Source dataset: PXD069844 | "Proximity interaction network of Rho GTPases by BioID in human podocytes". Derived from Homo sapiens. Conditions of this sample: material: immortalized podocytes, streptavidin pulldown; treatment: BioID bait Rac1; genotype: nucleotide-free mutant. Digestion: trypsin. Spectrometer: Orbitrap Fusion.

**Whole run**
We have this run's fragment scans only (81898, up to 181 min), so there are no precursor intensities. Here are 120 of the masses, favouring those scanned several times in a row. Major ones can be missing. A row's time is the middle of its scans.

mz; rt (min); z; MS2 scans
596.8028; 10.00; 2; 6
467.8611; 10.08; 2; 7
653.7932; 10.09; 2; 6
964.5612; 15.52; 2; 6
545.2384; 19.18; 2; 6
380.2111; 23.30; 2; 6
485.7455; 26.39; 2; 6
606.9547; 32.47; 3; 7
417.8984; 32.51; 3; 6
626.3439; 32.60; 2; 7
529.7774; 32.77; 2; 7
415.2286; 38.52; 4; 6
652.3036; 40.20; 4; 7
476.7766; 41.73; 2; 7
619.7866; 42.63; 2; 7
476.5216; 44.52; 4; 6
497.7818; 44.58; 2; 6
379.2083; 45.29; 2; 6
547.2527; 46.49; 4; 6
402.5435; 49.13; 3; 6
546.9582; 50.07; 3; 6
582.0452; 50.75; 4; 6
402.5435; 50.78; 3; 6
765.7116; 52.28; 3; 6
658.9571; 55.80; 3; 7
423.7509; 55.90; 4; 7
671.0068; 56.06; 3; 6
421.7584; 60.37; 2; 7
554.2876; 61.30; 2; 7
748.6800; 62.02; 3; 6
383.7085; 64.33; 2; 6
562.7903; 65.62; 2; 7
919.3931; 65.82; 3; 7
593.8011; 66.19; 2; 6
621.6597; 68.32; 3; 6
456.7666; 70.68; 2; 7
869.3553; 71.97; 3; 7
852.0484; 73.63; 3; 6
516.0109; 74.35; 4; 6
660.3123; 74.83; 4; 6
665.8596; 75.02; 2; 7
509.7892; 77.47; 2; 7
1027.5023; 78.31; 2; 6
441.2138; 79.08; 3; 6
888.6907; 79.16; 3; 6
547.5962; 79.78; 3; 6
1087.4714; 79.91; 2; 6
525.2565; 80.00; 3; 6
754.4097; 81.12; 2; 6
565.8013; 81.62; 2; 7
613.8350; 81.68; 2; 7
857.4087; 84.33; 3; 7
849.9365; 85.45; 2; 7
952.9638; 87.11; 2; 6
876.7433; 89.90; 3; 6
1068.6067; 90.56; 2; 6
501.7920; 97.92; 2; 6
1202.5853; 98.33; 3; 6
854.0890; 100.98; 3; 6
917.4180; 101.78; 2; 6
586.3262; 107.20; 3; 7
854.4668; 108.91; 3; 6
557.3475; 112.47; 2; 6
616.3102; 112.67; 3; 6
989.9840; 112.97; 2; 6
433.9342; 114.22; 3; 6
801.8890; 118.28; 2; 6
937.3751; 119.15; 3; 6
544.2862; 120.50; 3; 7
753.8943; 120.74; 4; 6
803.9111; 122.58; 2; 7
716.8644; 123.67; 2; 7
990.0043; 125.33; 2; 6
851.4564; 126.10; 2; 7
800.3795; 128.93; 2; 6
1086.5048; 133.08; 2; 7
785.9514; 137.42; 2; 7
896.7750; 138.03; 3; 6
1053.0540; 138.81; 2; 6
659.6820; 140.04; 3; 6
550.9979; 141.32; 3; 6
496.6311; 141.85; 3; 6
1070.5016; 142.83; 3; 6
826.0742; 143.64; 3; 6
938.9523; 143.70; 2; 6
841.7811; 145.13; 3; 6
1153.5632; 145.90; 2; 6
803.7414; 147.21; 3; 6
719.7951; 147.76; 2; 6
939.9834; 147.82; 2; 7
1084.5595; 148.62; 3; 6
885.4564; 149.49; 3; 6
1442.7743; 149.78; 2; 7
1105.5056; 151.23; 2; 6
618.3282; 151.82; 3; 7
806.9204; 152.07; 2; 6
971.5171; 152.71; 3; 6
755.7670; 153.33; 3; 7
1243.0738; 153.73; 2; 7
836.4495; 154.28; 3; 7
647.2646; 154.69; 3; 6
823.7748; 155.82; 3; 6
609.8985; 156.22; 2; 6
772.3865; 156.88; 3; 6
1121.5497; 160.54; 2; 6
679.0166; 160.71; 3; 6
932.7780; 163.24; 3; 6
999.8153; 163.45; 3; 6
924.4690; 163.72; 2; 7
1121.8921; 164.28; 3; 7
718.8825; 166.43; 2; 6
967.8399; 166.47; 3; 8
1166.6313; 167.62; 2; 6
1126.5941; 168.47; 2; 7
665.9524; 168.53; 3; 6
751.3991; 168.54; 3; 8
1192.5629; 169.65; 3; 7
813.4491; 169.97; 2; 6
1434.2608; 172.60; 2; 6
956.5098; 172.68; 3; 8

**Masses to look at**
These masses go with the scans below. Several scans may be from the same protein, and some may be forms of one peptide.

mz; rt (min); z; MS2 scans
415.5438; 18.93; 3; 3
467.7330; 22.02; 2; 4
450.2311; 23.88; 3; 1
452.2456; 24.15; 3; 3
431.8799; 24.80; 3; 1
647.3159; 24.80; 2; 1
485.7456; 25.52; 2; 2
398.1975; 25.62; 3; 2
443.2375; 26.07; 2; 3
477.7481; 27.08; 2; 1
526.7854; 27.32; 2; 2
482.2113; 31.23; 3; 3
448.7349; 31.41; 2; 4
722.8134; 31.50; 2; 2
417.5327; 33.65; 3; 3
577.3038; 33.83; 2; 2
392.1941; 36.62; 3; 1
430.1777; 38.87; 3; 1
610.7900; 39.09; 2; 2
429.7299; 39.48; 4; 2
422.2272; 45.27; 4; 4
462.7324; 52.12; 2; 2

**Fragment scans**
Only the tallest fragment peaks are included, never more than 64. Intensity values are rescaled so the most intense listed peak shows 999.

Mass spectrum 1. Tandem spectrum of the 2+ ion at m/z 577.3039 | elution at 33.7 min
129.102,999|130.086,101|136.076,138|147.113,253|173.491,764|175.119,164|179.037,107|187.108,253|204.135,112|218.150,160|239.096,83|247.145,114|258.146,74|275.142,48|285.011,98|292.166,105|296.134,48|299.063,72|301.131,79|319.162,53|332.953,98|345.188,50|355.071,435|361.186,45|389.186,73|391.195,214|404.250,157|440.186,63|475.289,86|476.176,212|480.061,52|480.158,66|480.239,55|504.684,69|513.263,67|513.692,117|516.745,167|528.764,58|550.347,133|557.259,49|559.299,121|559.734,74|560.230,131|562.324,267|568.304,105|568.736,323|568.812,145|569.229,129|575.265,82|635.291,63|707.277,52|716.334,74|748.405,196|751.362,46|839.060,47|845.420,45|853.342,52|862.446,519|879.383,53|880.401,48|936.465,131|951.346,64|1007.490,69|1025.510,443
Top hit: KYNWSAK[Carboxymethyl]AK
Posterior probability: 0.75
Protein: Large ribosomal subunit protein eL37 (RPL37, P61927), if the peptide is right
Peak identities:
- y1-H2O, 129.102
- y1-NH3, 130.086
- imm(Y), 136.076
- y1, 147.113
- y2, 218.150
- b2-NH3, 275.142
- b2, 292.166
- b3-NH3, 389.186
- y3, 404.250
- y4, 475.289
- y8++, 513.263
- y5, 562.324
- parent-H2O++, 568.304
- b4-NH3, 575.265
- y6, 748.405
- y7-NH3, 845.420
- y7, 862.446
- b7, 936.465
- b8, 1007.490
- y8, 1025.510

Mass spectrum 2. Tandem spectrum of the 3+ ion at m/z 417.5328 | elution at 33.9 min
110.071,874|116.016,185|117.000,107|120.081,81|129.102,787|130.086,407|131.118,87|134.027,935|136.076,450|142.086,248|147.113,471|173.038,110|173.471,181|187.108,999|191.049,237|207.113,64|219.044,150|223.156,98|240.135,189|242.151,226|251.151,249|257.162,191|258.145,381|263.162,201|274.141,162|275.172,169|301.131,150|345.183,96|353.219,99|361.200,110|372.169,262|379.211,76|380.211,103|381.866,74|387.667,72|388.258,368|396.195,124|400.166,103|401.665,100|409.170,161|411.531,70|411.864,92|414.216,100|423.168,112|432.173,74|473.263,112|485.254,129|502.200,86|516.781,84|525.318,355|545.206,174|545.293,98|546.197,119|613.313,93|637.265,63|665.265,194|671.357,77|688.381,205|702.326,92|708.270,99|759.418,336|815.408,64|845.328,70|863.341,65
Top hit: C[Carboxymethyl]GSK[Carboxymethyl]AYHLQK
Posterior probability: 0.75
Protein: Large ribosomal subunit protein eL37 (RPL37, P61927), if the peptide is right
Peak identities:
- imm(H), 110.071
- y1-H2O, 129.102
- y1-NH3, 130.086
- a1, 134.027
- imm(Y), 136.076
- y1, 147.113
- a2, 191.049
- b2, 219.044
- internal-HL-CO, 223.156
- internal-LQ, 242.151
- internal-HL, 251.151
- y2-H2O, 257.162
- y2-NH3, 258.145
- y4++, 263.162
- internal-SK[Carboxymethyl], 274.141
- y2, 275.172
- internal-YH, 301.131
- internal-AYH, 372.169
- internal-HLQ, 379.211
- y6++, 380.211
- y3, 388.258
- parent-H2O+++, 411.531
- parent-NH3+++, 411.864
- internal-YHL, 414.216
- b7-H2O++, 423.168
- b7++, 432.173
- y7++, 473.263
- internal-AYHL, 485.254
- y8++, 516.781
- y4, 525.318
- b5-H2O, 545.206
- y9++, 545.293
- b5-NH3, 546.197
- y5-NH3, 671.357
- y5, 688.381
- b6-H2O, 708.270
- y6, 759.418
- b7-H2O, 845.328
- b7, 863.341

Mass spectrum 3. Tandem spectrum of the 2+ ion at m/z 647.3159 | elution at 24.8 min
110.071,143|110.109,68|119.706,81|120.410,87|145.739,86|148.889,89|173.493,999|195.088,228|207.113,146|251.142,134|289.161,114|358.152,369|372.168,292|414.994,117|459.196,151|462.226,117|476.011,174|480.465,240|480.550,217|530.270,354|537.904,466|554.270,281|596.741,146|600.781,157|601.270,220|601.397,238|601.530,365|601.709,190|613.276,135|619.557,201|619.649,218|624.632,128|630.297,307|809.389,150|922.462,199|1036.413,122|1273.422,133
Top hit: AYHLQKSTC[Carboxymethyl]GK
Posterior probability: 0.90
Protein: Large ribosomal subunit protein eL37 (RPL37, P61927)
Peak identities:
- imm(H), 110.071
- a2, 207.113
- b3, 372.168
- y9++, 530.270
- y7, 809.389
- y8, 922.462

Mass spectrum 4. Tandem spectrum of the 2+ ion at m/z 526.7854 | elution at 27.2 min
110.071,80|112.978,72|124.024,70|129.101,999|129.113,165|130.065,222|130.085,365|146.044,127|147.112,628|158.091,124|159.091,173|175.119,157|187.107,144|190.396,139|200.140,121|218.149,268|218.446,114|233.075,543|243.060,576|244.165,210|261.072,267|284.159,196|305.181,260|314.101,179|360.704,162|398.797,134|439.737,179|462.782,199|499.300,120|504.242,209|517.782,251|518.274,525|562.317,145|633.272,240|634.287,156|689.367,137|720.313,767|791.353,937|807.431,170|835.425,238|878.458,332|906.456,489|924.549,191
Top hit: RKYNWSAK
Posterior probability: 0.95
Protein: Large ribosomal subunit protein eL37 (RPL37, P61927)
Peak identities:
- y1-H2O, 129.101
- a1, 129.113
- y1-NH3, 130.085
- y1, 147.112
- imm(W), 159.091
- y2-H2O, 200.140
- y2, 218.149
- y3, 305.181
- parent-H2O++, 517.782
- parent-NH3++, 518.274
- b6, 835.425
- y7-H2O, 878.458
- b7, 906.456

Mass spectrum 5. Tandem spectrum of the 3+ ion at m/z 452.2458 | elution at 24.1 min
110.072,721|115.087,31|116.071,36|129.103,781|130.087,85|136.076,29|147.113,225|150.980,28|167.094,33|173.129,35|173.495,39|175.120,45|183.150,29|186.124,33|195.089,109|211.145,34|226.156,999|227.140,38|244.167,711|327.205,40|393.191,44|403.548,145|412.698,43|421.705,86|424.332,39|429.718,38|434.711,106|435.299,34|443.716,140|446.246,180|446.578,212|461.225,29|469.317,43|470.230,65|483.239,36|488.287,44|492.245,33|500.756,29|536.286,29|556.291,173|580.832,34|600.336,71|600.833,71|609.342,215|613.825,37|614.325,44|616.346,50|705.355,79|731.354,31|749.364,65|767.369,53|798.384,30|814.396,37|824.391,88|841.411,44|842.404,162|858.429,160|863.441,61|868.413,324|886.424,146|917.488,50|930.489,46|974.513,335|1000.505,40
Top hit: HGFREGTTPKPK
Posterior probability: 0.99
Protein: Large ribosomal subunit protein eL37 (RPL37, P61927)
Peak identities:
- imm(H), 110.072
- y1-H2O, 129.103
- y1-NH3, 130.087
- y1, 147.113
- a2, 167.094
- b2, 195.089
- y2-H2O, 226.156
- y2-NH3, 227.140
- y2, 244.167
- y6-H2O++, 327.205
- b7++, 393.191
- b8-H2O++, 434.711
- b8++, 443.716
- parent-H2O+++, 446.246
- parent-NH3+++, 446.578
- y4, 469.317
- b9-H2O++, 483.239
- b9++, 492.245
- b10++, 556.291
- y10++, 580.832
- y11-H2O++, 600.336
- y11-NH3++, 600.833
- y11++, 609.342
- b7-H2O, 767.369
- a8, 858.429
- b8-H2O, 868.413
- b8, 886.424

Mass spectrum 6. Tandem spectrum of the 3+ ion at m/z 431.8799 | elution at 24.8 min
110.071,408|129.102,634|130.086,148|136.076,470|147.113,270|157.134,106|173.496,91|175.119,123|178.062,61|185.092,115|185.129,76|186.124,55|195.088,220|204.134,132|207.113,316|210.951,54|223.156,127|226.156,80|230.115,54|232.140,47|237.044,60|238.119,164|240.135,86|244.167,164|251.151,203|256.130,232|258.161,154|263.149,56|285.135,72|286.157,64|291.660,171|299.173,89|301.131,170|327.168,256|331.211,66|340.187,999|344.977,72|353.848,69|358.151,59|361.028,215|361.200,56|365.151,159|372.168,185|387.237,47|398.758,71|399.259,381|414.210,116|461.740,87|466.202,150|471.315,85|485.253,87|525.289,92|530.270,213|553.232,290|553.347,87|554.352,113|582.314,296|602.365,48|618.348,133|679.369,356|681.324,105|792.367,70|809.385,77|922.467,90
The same neutral mass as scan 3, at another charge and at about the same time. The peaks in common include scan 3's b3, y7, y8 and y9++.
Top hit: AYHLQKSTC[Carboxymethyl]GK
Posterior probability: 0.99
Protein: Large ribosomal subunit protein eL37 (RPL37, P61927)
Peak identities:
- imm(H), 110.071
- y1-H2O, 129.102
- y1-NH3, 130.086
- imm(Y), 136.076
- y1, 147.113
- y2-H2O, 186.124
- y2, 204.134
- a2, 207.113
- y9+++, 353.848
- y3, 365.151
- b3, 372.168
- y8++, 461.740
- y4, 466.202
- b4, 485.253
- y9++, 530.270
- y5, 553.232
- y6, 681.324
- y7-NH3, 792.367
- y7, 809.385
- y8, 922.467
Further peaks fit a co-eluting peptide: LAPGGHVGR, charge 2, m/z 432.25; its peaks: y1 175.119, b2 185.129, y2 232.140, y3 331.211, y5 525.289, y6 582.314, y7 679.369

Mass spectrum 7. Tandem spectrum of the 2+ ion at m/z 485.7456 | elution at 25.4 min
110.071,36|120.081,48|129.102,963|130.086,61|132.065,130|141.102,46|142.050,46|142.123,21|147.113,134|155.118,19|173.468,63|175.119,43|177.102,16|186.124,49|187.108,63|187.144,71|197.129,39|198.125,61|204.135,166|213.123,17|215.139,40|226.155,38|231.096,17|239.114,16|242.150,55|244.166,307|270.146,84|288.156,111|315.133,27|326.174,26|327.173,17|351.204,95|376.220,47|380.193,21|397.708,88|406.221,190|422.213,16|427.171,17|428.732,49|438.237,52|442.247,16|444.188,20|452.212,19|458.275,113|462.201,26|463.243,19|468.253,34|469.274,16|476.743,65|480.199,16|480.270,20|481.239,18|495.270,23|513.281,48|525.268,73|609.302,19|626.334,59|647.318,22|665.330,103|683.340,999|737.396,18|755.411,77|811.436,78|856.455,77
Top hit: no confident match

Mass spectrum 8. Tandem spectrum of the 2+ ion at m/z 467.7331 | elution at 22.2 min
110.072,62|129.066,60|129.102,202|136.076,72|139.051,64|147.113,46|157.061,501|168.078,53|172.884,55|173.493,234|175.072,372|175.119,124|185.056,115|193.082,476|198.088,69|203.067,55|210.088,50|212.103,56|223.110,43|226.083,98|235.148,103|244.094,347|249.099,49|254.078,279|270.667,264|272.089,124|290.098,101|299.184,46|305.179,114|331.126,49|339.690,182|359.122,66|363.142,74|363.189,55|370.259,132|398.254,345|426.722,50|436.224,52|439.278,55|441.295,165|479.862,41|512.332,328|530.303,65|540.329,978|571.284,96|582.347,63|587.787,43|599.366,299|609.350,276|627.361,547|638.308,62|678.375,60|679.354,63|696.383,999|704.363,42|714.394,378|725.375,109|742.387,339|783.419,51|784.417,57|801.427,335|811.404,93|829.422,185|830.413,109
Top hit: RAAVAASSSS[Formyl]
Posterior probability: 0.40
Competing matches: RAAVAASSS[Formyl]S [0.30]; RAAVAASS[Formyl]SS [0.20]
Protein: Large ribosomal subunit protein eL37 (RPL37, P61927)
Peak identities for the first candidate:
- internal-SS-H2O, 157.061
- internal-SS, 175.072
- y2-H2O, 203.067
- b5++, 235.148
- b6++, 270.667
- y3-H2O, 290.098
- b3, 299.184
- b7-H2O++, 305.179
- a4, 370.259
- b4, 398.254
- a6, 512.332
- b6, 540.329
- a7, 599.366
- b7-H2O, 609.350
- b7, 627.361
- b8-H2O, 696.383
- b8, 714.394
- b9-H2O, 783.419
- b9, 801.427

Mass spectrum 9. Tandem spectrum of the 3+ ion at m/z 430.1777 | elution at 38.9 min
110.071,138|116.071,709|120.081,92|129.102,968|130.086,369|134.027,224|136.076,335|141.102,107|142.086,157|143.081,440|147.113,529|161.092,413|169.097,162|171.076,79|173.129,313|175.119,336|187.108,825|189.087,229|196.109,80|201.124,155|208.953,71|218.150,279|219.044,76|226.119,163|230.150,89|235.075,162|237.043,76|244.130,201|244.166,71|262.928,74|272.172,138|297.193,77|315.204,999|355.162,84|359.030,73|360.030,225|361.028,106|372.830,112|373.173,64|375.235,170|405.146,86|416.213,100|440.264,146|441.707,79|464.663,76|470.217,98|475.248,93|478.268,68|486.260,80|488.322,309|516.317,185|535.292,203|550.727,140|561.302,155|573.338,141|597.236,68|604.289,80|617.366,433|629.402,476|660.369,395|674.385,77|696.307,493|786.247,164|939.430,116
Top hit: STC[Carboxymethyl]GK[Carboxymethyl]C[Carboxymethyl]GYPAK
Posterior probability: 0.75
Protein: Large ribosomal subunit protein eL37 (RPL37, P61927), if the peptide is right
Peak identities:
- y1-H2O, 129.102
- y1-NH3, 130.086
- imm(Y), 136.076
- y1, 147.113
- a2, 161.092
- b2-H2O, 171.076
- b2, 189.087
- y2-NH3, 201.124
- y2, 218.150
- y3-H2O, 297.193
- y3, 315.204
- internal-C[Carboxymethyl]GK[Carboxymethyl], 405.146
- y7++, 441.707
- y8++, 470.217
- y4, 478.268
- y5, 535.292
- y9++, 550.727
- y6, 696.307
- y8, 939.430

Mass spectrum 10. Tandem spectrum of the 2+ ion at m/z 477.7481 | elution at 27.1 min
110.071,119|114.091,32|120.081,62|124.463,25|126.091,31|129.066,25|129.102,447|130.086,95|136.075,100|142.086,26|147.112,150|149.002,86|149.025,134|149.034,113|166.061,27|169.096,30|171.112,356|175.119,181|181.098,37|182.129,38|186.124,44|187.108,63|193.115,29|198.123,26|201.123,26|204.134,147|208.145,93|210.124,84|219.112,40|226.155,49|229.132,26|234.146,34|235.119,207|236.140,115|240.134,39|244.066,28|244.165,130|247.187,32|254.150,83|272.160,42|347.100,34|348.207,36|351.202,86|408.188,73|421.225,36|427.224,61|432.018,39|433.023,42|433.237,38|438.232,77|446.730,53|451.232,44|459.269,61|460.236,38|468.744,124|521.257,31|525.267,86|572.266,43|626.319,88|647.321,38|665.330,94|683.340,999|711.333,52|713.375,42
Top hit: [Acetyl]-TKGTSSFGK
Posterior probability: 0.98
Protein: Large ribosomal subunit protein eL37 (RPL37, P61927)
Peak identities:
- imm(F), 120.081
- y1-H2O, 129.102
- y1-NH3, 130.086
- y1, 147.112
- y2-H2O, 186.124
- y2-NH3, 187.108
- y2, 204.134
- a2, 244.165
- b2-H2O, 254.150
- b2, 272.160
- y3, 351.202
- y4, 438.232
- parent-H2O++, 468.744
- y5, 525.267
- y6, 626.319
- y7-H2O, 665.330
- y7, 683.340

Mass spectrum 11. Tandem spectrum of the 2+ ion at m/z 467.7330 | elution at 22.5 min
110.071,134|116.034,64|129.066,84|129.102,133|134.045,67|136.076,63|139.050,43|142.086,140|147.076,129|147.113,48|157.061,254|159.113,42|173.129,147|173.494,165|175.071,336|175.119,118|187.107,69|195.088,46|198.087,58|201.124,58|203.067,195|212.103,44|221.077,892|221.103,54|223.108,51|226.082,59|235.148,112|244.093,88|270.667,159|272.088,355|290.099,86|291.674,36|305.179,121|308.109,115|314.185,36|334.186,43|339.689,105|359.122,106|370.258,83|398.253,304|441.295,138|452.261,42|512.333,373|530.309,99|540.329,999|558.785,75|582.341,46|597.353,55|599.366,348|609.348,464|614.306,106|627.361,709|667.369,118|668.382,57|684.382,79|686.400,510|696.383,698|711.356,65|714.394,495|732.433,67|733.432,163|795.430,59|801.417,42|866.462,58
Top hit: RAAVAASSSS[Formyl]
Posterior probability: 0.85
Protein: Large ribosomal subunit protein eL37 (RPL37, P61927)
Peak identities:
- y1-H2O, 116.034
- y1, 134.045
- internal-SS-CO, 147.076
- internal-SS-H2O, 157.061
- internal-SS, 175.071
- y2-H2O, 203.067
- y2, 221.077
- b5++, 235.148
- b6++, 270.667
- y3-H2O, 290.099
- b7-H2O++, 305.179
- y3, 308.109
- b7++, 314.185
- a4, 370.258
- b4, 398.253
- b5-NH3, 452.261
- a6, 512.333
- b6, 540.329
- a7, 599.366
- b7-H2O, 609.348
- b7, 627.361
- a8, 686.400
- b8-H2O, 696.383
- b8, 714.394
- b9, 801.417

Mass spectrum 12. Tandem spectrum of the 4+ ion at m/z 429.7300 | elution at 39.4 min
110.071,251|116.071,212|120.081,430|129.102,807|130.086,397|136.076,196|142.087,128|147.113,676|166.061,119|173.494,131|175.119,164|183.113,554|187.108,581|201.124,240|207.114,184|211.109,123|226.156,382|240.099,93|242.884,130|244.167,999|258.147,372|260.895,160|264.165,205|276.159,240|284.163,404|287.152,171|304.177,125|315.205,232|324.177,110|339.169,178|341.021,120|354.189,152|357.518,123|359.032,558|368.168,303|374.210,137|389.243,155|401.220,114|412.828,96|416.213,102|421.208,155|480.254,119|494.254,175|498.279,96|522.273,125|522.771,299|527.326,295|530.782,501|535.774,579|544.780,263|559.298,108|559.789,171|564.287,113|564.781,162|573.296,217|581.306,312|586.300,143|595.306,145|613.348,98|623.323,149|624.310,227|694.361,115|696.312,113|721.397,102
Top hit: FRHGFREGTTPK[Carboxymethyl]PK
Posterior probability: 0.75
Protein: Large ribosomal subunit protein eL37 (RPL37, P61927), if the peptide is right
Peak identities:
- imm(H), 110.071
- imm(F), 120.081
- y1-H2O, 129.102
- y1-NH3, 130.086
- y1, 147.113
- y2-H2O, 226.156
- y2, 244.167
- y4++, 264.165
- b2-NH3, 287.152
- b2, 304.177
- b6++, 401.220
- b4-H2O, 480.254
- b8++, 494.254
- y4, 527.326
- b9-H2O++, 535.774
- b9++, 544.780
- b10-H2O++, 586.300
- b10++, 595.306

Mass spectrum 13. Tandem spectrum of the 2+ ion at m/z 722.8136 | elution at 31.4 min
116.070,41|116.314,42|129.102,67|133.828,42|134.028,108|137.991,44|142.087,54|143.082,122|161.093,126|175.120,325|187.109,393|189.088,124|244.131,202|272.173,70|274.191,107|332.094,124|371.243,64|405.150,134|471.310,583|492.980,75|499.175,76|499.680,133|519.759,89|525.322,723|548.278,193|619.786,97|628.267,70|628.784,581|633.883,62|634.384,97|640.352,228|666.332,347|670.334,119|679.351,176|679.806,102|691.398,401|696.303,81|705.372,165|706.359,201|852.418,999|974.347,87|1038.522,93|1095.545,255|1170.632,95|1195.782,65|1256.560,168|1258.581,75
Top hit: STC[Carboxymethyl]GK[Carboxymethyl]C[Carboxymethyl]GYPAKR
Posterior probability: 0.75
Protein: Large ribosomal subunit protein eL37 (RPL37, P61927), if the peptide is right
Peak identities:
- a2, 161.093
- y1, 175.120
- b2, 189.088
- internal-GK[Carboxymethyl], 244.131
- b3-H2O, 332.094
- internal-C[Carboxymethyl]GK[Carboxymethyl], 405.150
- y4, 471.310
- y8++, 519.759
- y9++, 548.278
- y10++, 628.784
- y5, 634.384
- y6, 691.398
- y7, 852.418
- b8, 974.347
- y8, 1038.522
- y9, 1095.545
- y10, 1256.560

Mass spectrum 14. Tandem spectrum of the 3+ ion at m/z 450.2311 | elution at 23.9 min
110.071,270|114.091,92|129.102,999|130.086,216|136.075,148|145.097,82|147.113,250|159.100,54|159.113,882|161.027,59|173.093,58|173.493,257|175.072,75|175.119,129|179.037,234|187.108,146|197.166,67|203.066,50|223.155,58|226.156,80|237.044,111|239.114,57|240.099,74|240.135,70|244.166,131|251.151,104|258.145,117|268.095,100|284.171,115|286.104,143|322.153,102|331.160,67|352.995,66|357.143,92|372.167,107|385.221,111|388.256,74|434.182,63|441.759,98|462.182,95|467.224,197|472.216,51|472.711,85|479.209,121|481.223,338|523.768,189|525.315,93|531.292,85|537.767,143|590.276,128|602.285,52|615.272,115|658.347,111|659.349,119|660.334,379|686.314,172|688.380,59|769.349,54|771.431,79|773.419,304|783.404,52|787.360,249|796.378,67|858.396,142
Top hit: RC[Carboxymethyl]GSKAYHLQK
Posterior probability: 0.99
Protein: Large ribosomal subunit protein eL37 (RPL37, P61927)
Peak identities:
- imm(H), 110.071
- y1-H2O, 129.102
- y1-NH3, 130.086
- imm(Y), 136.075
- y1, 147.113
- y2-NH3, 258.145
- b6-H2O++, 322.153
- b6++, 331.160
- b3-H2O, 357.143
- internal-AYH, 372.167
- y3, 388.256
- a4, 434.182
- b4, 462.182
- b8-H2O++, 472.216
- b8-NH3++, 472.711
- b8++, 481.223
- y4, 525.315
- b9++, 537.767
- b5, 590.276
- y5, 688.380
Further peaks fit a co-eluting peptide: SVDSTATADDTHK, charge 3, m/z 449.87; its peaks: b2 187.108, y2 284.171, y3 385.221, y6 686.314, y7 787.360, y8 858.396

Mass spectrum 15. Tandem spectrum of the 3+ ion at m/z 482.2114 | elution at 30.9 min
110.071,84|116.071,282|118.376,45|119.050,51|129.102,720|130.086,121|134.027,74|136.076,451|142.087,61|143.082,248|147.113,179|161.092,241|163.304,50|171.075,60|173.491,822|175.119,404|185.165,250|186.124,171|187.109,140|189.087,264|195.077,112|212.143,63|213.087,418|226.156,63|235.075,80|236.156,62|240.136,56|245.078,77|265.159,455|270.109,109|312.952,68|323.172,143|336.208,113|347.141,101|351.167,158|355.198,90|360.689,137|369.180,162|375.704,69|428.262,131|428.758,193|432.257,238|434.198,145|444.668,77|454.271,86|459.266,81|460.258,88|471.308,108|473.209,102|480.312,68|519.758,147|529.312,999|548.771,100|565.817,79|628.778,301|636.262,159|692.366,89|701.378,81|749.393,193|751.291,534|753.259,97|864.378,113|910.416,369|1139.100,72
Top hit: STC[Carboxymethyl]GKC[Carboxymethyl]GYPAK[Carboxymethyl]R
Posterior probability: 0.75
Protein: Large ribosomal subunit protein eL37 (RPL37, P61927), if the peptide is right
Peak identities:
- imm(Y), 136.076
- a2, 161.092
- b2-H2O, 171.075
- y1, 175.119
- b2, 189.087
- y4++, 265.159
- internal-C[Carboxymethyl]GK, 347.141
- internal-PAK[Carboxymethyl], 355.198
- y3, 432.257
- y8++, 519.758
- y4, 529.312
- y10++, 628.778
- y5, 692.366
- y6, 749.393
- b7, 753.259
- y7, 910.416

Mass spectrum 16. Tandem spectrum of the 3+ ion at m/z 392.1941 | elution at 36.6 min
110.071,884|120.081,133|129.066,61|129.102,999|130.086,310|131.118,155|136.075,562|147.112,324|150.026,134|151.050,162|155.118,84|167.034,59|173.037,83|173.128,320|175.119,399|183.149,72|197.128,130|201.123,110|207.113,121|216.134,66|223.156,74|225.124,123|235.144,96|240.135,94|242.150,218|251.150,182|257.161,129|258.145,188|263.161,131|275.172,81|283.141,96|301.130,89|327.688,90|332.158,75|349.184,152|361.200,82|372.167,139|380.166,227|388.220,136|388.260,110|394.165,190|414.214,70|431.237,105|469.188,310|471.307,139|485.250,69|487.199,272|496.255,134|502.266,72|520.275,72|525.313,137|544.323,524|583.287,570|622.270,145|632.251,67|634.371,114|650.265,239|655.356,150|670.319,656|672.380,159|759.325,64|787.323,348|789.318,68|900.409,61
Relative to scan 14, the neutral mass is about 174.11 Da lighter. Shared peaks include scan 14's y1, y3 and y4. Shifted by that mass, divided by the ion's charge: scan 14's b8++ to 394.165 (b7++ here).
Top hit: C[Carboxymethyl]GS[Dehydrated]KAYHLQK
Posterior probability: 0.85
Protein: Large ribosomal subunit protein eL37 (RPL37, P61927)
Peak identities:
- imm(H), 110.071
- y1-H2O, 129.102
- y1-NH3, 130.086
- imm(Y), 136.075
- y1, 147.112
- y2-H2O, 257.161
- y2-NH3, 258.145
- y4++, 263.161
- y2, 275.172
- internal-AYH, 372.167
- y3, 388.260
- b7++, 394.165
- internal-YHL, 414.214
- b5-H2O, 469.188
- internal-AYHL, 485.250
- b5, 487.199
- y4, 525.313
- a6, 622.270
- b6-H2O, 632.251
- b6, 650.265
- a7, 759.325
- b7, 787.323
- b8, 900.409

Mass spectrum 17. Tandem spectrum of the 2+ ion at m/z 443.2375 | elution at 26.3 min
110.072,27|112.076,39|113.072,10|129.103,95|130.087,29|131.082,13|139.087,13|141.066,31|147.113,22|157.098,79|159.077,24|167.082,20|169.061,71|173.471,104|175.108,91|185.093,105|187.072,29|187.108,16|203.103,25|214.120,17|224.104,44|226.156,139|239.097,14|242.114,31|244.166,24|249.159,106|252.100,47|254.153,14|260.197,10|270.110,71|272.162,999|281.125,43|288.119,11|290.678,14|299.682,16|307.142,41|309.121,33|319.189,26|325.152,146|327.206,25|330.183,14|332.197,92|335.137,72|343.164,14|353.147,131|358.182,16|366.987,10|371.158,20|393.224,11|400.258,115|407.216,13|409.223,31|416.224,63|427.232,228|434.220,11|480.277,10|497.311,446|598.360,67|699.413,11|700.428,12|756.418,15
Top hit: EGTTPK[Formyl]PK
Posterior probability: 0.80
Protein: Large ribosomal subunit protein eL37 (RPL37, P61927), if the peptide is right
Peak identities:
- y1-H2O, 129.103
- y1-NH3, 130.087
- y1, 147.113
- a2, 159.077
- b2-H2O, 169.061
- b2, 187.072
- y2-H2O, 226.156
- y2, 244.166
- y4++, 249.159
- b3-H2O, 270.110
- b3, 288.119
- y5-H2O++, 290.678
- y5++, 299.682
- b4-H2O, 371.158
- y3, 400.258
- y4-NH3, 480.277
- y4, 497.311
- y5, 598.360
- y6, 699.413
- y7, 756.418

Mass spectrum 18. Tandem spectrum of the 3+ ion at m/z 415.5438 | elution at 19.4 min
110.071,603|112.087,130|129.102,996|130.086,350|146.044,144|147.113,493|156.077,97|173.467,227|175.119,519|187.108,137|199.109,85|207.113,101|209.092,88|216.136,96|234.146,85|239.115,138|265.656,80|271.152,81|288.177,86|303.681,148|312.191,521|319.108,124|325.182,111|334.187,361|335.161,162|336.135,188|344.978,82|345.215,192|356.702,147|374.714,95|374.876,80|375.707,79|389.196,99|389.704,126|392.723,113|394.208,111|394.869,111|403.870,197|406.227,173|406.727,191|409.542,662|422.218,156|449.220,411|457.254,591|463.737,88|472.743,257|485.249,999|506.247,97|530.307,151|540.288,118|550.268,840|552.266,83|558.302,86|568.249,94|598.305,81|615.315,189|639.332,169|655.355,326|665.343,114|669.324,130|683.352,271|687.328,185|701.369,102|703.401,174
Top hit: RNK[Carboxymethyl]THTLC[Carboxymethyl]R
Posterior probability: 0.75
Protein: Large ribosomal subunit protein eL37 (RPL37, P61927), if the peptide is right
Peak identities:
- imm(H), 110.071
- imm(R-NH3), 112.087
- y1, 175.119
- b2, 271.152
- y2-NH3, 319.108
- y5-H2O++, 335.161
- y2, 336.135
- b6-H2O++, 389.704
- parent-H2O+++, 409.542
- y3, 449.220
- b3, 457.254
- a4, 530.307
- b4-H2O, 540.288
- y4, 550.268
- b4, 558.302
- y5, 687.328

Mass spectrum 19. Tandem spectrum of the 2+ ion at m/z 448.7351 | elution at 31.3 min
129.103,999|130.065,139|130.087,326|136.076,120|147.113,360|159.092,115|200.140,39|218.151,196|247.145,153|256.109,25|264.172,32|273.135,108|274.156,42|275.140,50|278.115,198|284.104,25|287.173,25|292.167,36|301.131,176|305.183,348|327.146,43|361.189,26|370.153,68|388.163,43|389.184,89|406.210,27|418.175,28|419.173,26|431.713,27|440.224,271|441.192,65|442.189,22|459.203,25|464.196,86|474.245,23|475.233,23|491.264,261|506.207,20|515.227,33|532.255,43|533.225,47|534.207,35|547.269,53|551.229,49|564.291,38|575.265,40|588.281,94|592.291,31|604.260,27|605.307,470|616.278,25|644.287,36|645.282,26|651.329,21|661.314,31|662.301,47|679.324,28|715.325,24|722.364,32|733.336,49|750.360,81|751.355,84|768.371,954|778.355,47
Compared with scan 4, the neutral mass is about 156.10 Da lighter. Shared peaks include scan 4's y1, y2 and y3. Moved by the same mass: that scan's b6 to 679.324 (b5 here), b7 to 750.360 (b6 here).
Top hit: KYNWSAK
Posterior probability: 0.99
Protein: Large ribosomal subunit protein eL37 (RPL37, P61927)
Peak identities:
- y1-H2O, 129.103
- y1-NH3, 130.087
- imm(Y), 136.076
- y1, 147.113
- imm(W), 159.092
- y2-H2O, 200.140
- y2, 218.151
- a2, 264.172
- internal-NW-CO, 273.135
- b2-H2O, 274.156
- b2-NH3, 275.140
- internal-YN, 278.115
- y3-H2O, 287.173
- b2, 292.167
- internal-NW, 301.131
- y3, 305.183
- internal-NWS-H2O, 370.153
- internal-NWS, 388.163
- b3-NH3, 389.184
- b3, 406.210
- parent-NH3++, 440.224
- internal-NWSA, 459.203
- internal-YNW, 464.196
- y4, 491.264
- internal-YNWS, 551.229
- b4-NH3, 575.265
- y5-NH3, 588.281
- b4, 592.291
- y5, 605.307
- a5, 651.329
- b5-H2O, 661.314
- b5-NH3, 662.301
- b5, 679.324
- a6, 722.364
- b6-NH3, 733.336
- b6, 750.360
- y6, 768.371

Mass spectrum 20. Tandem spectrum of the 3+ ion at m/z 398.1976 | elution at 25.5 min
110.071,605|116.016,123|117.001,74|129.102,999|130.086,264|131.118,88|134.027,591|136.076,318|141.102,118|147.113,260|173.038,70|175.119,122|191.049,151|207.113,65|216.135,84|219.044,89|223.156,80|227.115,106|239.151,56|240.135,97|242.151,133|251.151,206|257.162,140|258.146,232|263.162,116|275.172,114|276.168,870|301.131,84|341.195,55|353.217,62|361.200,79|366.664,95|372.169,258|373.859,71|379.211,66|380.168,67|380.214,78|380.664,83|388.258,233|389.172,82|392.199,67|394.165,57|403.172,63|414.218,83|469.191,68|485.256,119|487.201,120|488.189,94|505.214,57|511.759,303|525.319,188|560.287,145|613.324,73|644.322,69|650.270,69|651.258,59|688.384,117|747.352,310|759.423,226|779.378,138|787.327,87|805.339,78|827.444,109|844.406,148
Compared with scan 16, the neutral mass is about 18.01 Da heavier. The peaks in common include scan 16's y1, y2, y3, y4 and y4++. Moved by the same mass, divided by the ion's charge: scan 16's b5 to 505.214, b7 to 805.339, b7++ to 403.172.
Top hit: C[Carboxymethyl]GSKAYHLQK
Posterior probability: 0.99
Protein: Large ribosomal subunit protein eL37 (RPL37, P61927)
Peak identities:
- imm(H), 110.071
- y1-H2O, 129.102
- y1-NH3, 130.086
- a1, 134.027
- imm(Y), 136.076
- y1, 147.113
- a2, 191.049
- internal-SK, 216.135
- b2, 219.044
- internal-HL-CO, 223.156
- internal-LQ, 242.151
- internal-HL, 251.151
- y2-H2O, 257.162
- y2-NH3, 258.146
- y4++, 263.162
- y2, 275.172
- internal-YH, 301.131
- internal-AYH, 372.169
- internal-HLQ, 379.211
- y6++, 380.214
- y3, 388.258
- parent-H2O+++, 392.199
- b7-H2O++, 394.165
- b7++, 403.172
- internal-YHL, 414.218
- internal-AYHL, 485.256
- b5-H2O, 487.201
- b5-NH3, 488.189
- b5, 505.214
- y4, 525.319
- b6-H2O, 650.270
- b6-NH3, 651.258
- y5, 688.384
- y6, 759.423
- b7-H2O, 787.327
- b7, 805.339

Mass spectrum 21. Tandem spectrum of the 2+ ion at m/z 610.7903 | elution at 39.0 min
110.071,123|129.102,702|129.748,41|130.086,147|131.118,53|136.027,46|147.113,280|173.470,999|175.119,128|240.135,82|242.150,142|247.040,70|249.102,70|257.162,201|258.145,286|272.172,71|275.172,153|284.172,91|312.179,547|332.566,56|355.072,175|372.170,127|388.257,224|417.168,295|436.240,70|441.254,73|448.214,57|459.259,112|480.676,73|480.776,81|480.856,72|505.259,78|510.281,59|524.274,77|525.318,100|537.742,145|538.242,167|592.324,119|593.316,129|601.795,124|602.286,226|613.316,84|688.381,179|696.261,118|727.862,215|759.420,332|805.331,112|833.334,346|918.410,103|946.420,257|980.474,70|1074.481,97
Against scan 20, this peptide measures about 28.00 Da heavier. Recurring here: scan 20's y1, y2, y3, y4, y5 and y6. Shifted by that mass, divided by the ion's charge: that scan's b2 to 247.040, b7 to 833.334, b7++ to 417.168.
Top hit: [Formyl]-C[Carboxymethyl]GSKAYHLQK
Posterior probability: 0.90
Protein: Large ribosomal subunit protein eL37 (RPL37, P61927)
Peak identities:
- imm(H), 110.071
- y1-H2O, 129.102
- y1-NH3, 130.086
- y1, 147.113
- b2, 247.040
- y2-H2O, 257.162
- y2-NH3, 258.145
- y2, 275.172
- internal-AYH, 372.170
- y3, 388.257
- b7++, 417.168
- y4, 525.318
- b9++, 537.742
- b9++ isotope, 538.242
- parent-H2O++, 601.795
- parent-NH3++, 602.286
- y5, 688.381
- b6, 696.261
- y6, 759.420
- a7, 805.331
- b7, 833.334
- b8, 946.420
- b9, 1074.481

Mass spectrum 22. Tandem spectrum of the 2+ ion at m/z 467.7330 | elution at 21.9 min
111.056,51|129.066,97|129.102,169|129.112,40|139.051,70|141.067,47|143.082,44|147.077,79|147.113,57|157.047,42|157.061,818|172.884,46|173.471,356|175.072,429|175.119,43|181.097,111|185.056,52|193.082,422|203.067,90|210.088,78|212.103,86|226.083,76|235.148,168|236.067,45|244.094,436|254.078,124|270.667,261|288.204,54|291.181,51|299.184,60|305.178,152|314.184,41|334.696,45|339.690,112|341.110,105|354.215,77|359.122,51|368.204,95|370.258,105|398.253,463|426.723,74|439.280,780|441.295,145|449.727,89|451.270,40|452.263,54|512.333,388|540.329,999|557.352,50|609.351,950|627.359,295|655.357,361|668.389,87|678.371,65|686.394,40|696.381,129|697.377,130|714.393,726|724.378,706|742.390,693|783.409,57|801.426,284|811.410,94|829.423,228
Same precursor as scan 11. A modification may sit on another residue here, which would move the fragments between the two sites. The peaks in common include that scan's b4, b5++, b6, b6++, b7 and b7++.
Top hit: RAAVAASS[Formyl]SS
Posterior probability: 0.85
Protein: Large ribosomal subunit protein eL37 (RPL37, P61927)
Peak identities:
- a1, 129.112
- internal-AA, 143.082
- y2-H2O, 175.072
- internal-SS[Formyl]-H2O, 185.056
- y2, 193.082
- internal-SS[Formyl], 203.067
- b5++, 235.148
- b6++, 270.667
- b3, 299.184
- b7-H2O++, 305.178
- b7++, 314.184
- a4, 370.258
- b4, 398.253
- b5-NH3, 452.263
- a6, 512.333
- b6, 540.329
- b7-H2O, 609.351
- b7, 627.359
- a8, 714.393
- b8-H2O, 724.378
- b8, 742.390
- a9, 801.426
- b9-H2O, 811.410
- b9, 829.423

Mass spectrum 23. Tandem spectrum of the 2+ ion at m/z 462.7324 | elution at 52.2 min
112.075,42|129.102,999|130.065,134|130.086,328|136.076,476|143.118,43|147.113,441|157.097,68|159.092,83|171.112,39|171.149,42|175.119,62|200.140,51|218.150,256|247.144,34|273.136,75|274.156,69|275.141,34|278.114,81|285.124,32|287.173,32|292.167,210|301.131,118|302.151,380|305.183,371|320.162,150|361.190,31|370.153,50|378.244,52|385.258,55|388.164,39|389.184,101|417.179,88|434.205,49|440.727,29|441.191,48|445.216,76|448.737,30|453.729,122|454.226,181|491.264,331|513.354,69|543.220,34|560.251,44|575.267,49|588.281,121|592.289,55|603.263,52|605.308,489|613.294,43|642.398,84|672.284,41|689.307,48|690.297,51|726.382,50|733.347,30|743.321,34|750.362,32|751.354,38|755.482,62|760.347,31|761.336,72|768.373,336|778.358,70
Relative to scan 19, this peptide measures about 27.99 Da heavier. The peaks in common include that scan's y1, y2, y3, y4, y5 and y6. Shifted by that mass: scan 19's b2 to 320.162, b3 to 434.205, b6 to 778.358.
Top hit: [Formyl]-KYNWSAK
Posterior probability: 0.90
Protein: Large ribosomal subunit protein eL37 (RPL37, P61927)
Peak identities:
- a1, 129.102
- y1-NH3, 130.086
- imm(Y), 136.076
- y1, 147.113
- b1, 157.097
- imm(W), 159.092
- y2-H2O, 200.140
- y2, 218.150
- internal-NW-CO, 273.136
- internal-YN, 278.114
- y3-H2O, 287.173
- a2, 292.167
- internal-NW, 301.131
- b2-H2O, 302.151
- y3, 305.183
- b2, 320.162
- internal-NWS-H2O, 370.153
- internal-NWS, 388.164
- b3-NH3, 417.179
- b3, 434.205
- parent-H2O++, 453.729
- parent-NH3++, 454.226
- y4, 491.264
- y5-NH3, 588.281
- b4-NH3, 603.263
- y5, 605.308
- b5-H2O, 689.307
- b5-NH3, 690.297
- y6-H2O, 750.362
- y6-NH3, 751.354
- b6-H2O, 760.347
- b6-NH3, 761.336
- y6, 768.373
- b6, 778.358

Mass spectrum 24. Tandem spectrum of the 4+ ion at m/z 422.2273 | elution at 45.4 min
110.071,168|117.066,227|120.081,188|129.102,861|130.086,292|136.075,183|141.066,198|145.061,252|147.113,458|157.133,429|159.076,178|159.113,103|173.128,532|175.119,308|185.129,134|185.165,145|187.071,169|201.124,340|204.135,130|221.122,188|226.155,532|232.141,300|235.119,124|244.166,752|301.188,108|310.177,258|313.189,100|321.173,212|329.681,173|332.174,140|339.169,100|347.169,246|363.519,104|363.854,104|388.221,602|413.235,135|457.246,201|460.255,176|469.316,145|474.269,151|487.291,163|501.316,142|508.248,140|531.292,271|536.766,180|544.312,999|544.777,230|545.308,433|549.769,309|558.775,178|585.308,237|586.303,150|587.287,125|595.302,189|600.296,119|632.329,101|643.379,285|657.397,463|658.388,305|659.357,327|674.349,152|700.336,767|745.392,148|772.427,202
Against scan 5, the neutral mass is about 331.16 Da heavier. The peaks in common include that scan's y1, y2 and y4. Shifted by that mass, divided by the ion's charge: scan 5's b7++ to 558.775 (b9++ here).
Top hit: [Formyl]-FRHGFREGTTPKPK
Posterior probability: 0.65
Protein: Large ribosomal subunit protein eL37 (RPL37, P61927), if the peptide is right
Peak identities:
- imm(H), 110.071
- imm(F), 120.081
- y1-H2O, 129.102
- y1-NH3, 130.086
- y1, 147.113
- y2-H2O, 226.155
- b3++, 235.119
- y2, 244.166
- b2, 332.174
- b8+++, 339.169
- y4, 469.316
- b8++, 508.248
- b9-H2O++, 549.769
- b9++, 558.775
- b10-H2O++, 600.296

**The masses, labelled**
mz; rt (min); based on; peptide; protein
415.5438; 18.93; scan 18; RNK[Carboxymethyl]THTLC[Carboxymethyl]R (uncertain); RPL37, if the peptide is right
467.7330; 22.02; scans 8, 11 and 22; RAAVAASSSS[Formyl]; RPL37
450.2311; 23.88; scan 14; RC[Carboxymethyl]GSKAYHLQK; RPL37
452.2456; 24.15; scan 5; HGFREGTTPKPK; RPL37
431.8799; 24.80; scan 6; AYHLQKSTC[Carboxymethyl]GK; RPL37
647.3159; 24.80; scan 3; AYHLQKSTC[Carboxymethyl]GK; RPL37
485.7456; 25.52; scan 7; unlabelled; -
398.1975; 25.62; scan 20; C[Carboxymethyl]GSKAYHLQK; RPL37
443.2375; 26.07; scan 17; EGTTPK[Formyl]PK (uncertain); RPL37, if the peptide is right
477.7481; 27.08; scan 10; [Acetyl]-TKGTSSFGK; RPL37
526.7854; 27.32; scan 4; RKYNWSAK; RPL37
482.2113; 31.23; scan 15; STC[Carboxymethyl]GKC[Carboxymethyl]GYPAK[Carboxymethyl]R (uncertain); RPL37, if the peptide is right
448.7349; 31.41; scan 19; KYNWSAK; RPL37
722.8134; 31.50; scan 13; STC[Carboxymethyl]GK[Carboxymethyl]C[Carboxymethyl]GYPAKR (uncertain); RPL37, if the peptide is right
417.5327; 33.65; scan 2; C[Carboxymethyl]GSK[Carboxymethyl]AYHLQK (uncertain); RPL37, if the peptide is right
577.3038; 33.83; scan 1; KYNWSAK[Carboxymethyl]AK (uncertain); RPL37, if the peptide is right
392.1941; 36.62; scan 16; C[Carboxymethyl]GS[Dehydrated]KAYHLQK; RPL37
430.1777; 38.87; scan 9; STC[Carboxymethyl]GK[Carboxymethyl]C[Carboxymethyl]GYPAK (uncertain); RPL37, if the peptide is right
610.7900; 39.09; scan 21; [Formyl]-C[Carboxymethyl]GSKAYHLQK; RPL37
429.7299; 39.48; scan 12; FRHGFREGTTPK[Carboxymethyl]PK (uncertain); RPL37, if the peptide is right
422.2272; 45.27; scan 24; [Formyl]-FRHGFREGTTPKPK (uncertain); RPL37, if the peptide is right
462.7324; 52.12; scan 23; [Formyl]-KYNWSAK; RPL37

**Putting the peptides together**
- Scans 3, 4, 5, 6, 8, 10, 11, 14, 16, 19, 20, 21, 22 and 23: 8 peptides of Large ribosomal subunit protein eL37 (RPL37, P61927). These scans cover residues 2-10, 21-36, 45-52 and 76-97 of its 97 residues. Scans 1, 2, 9, 12, 13, 15, 17, 18 and 24 may belong here too.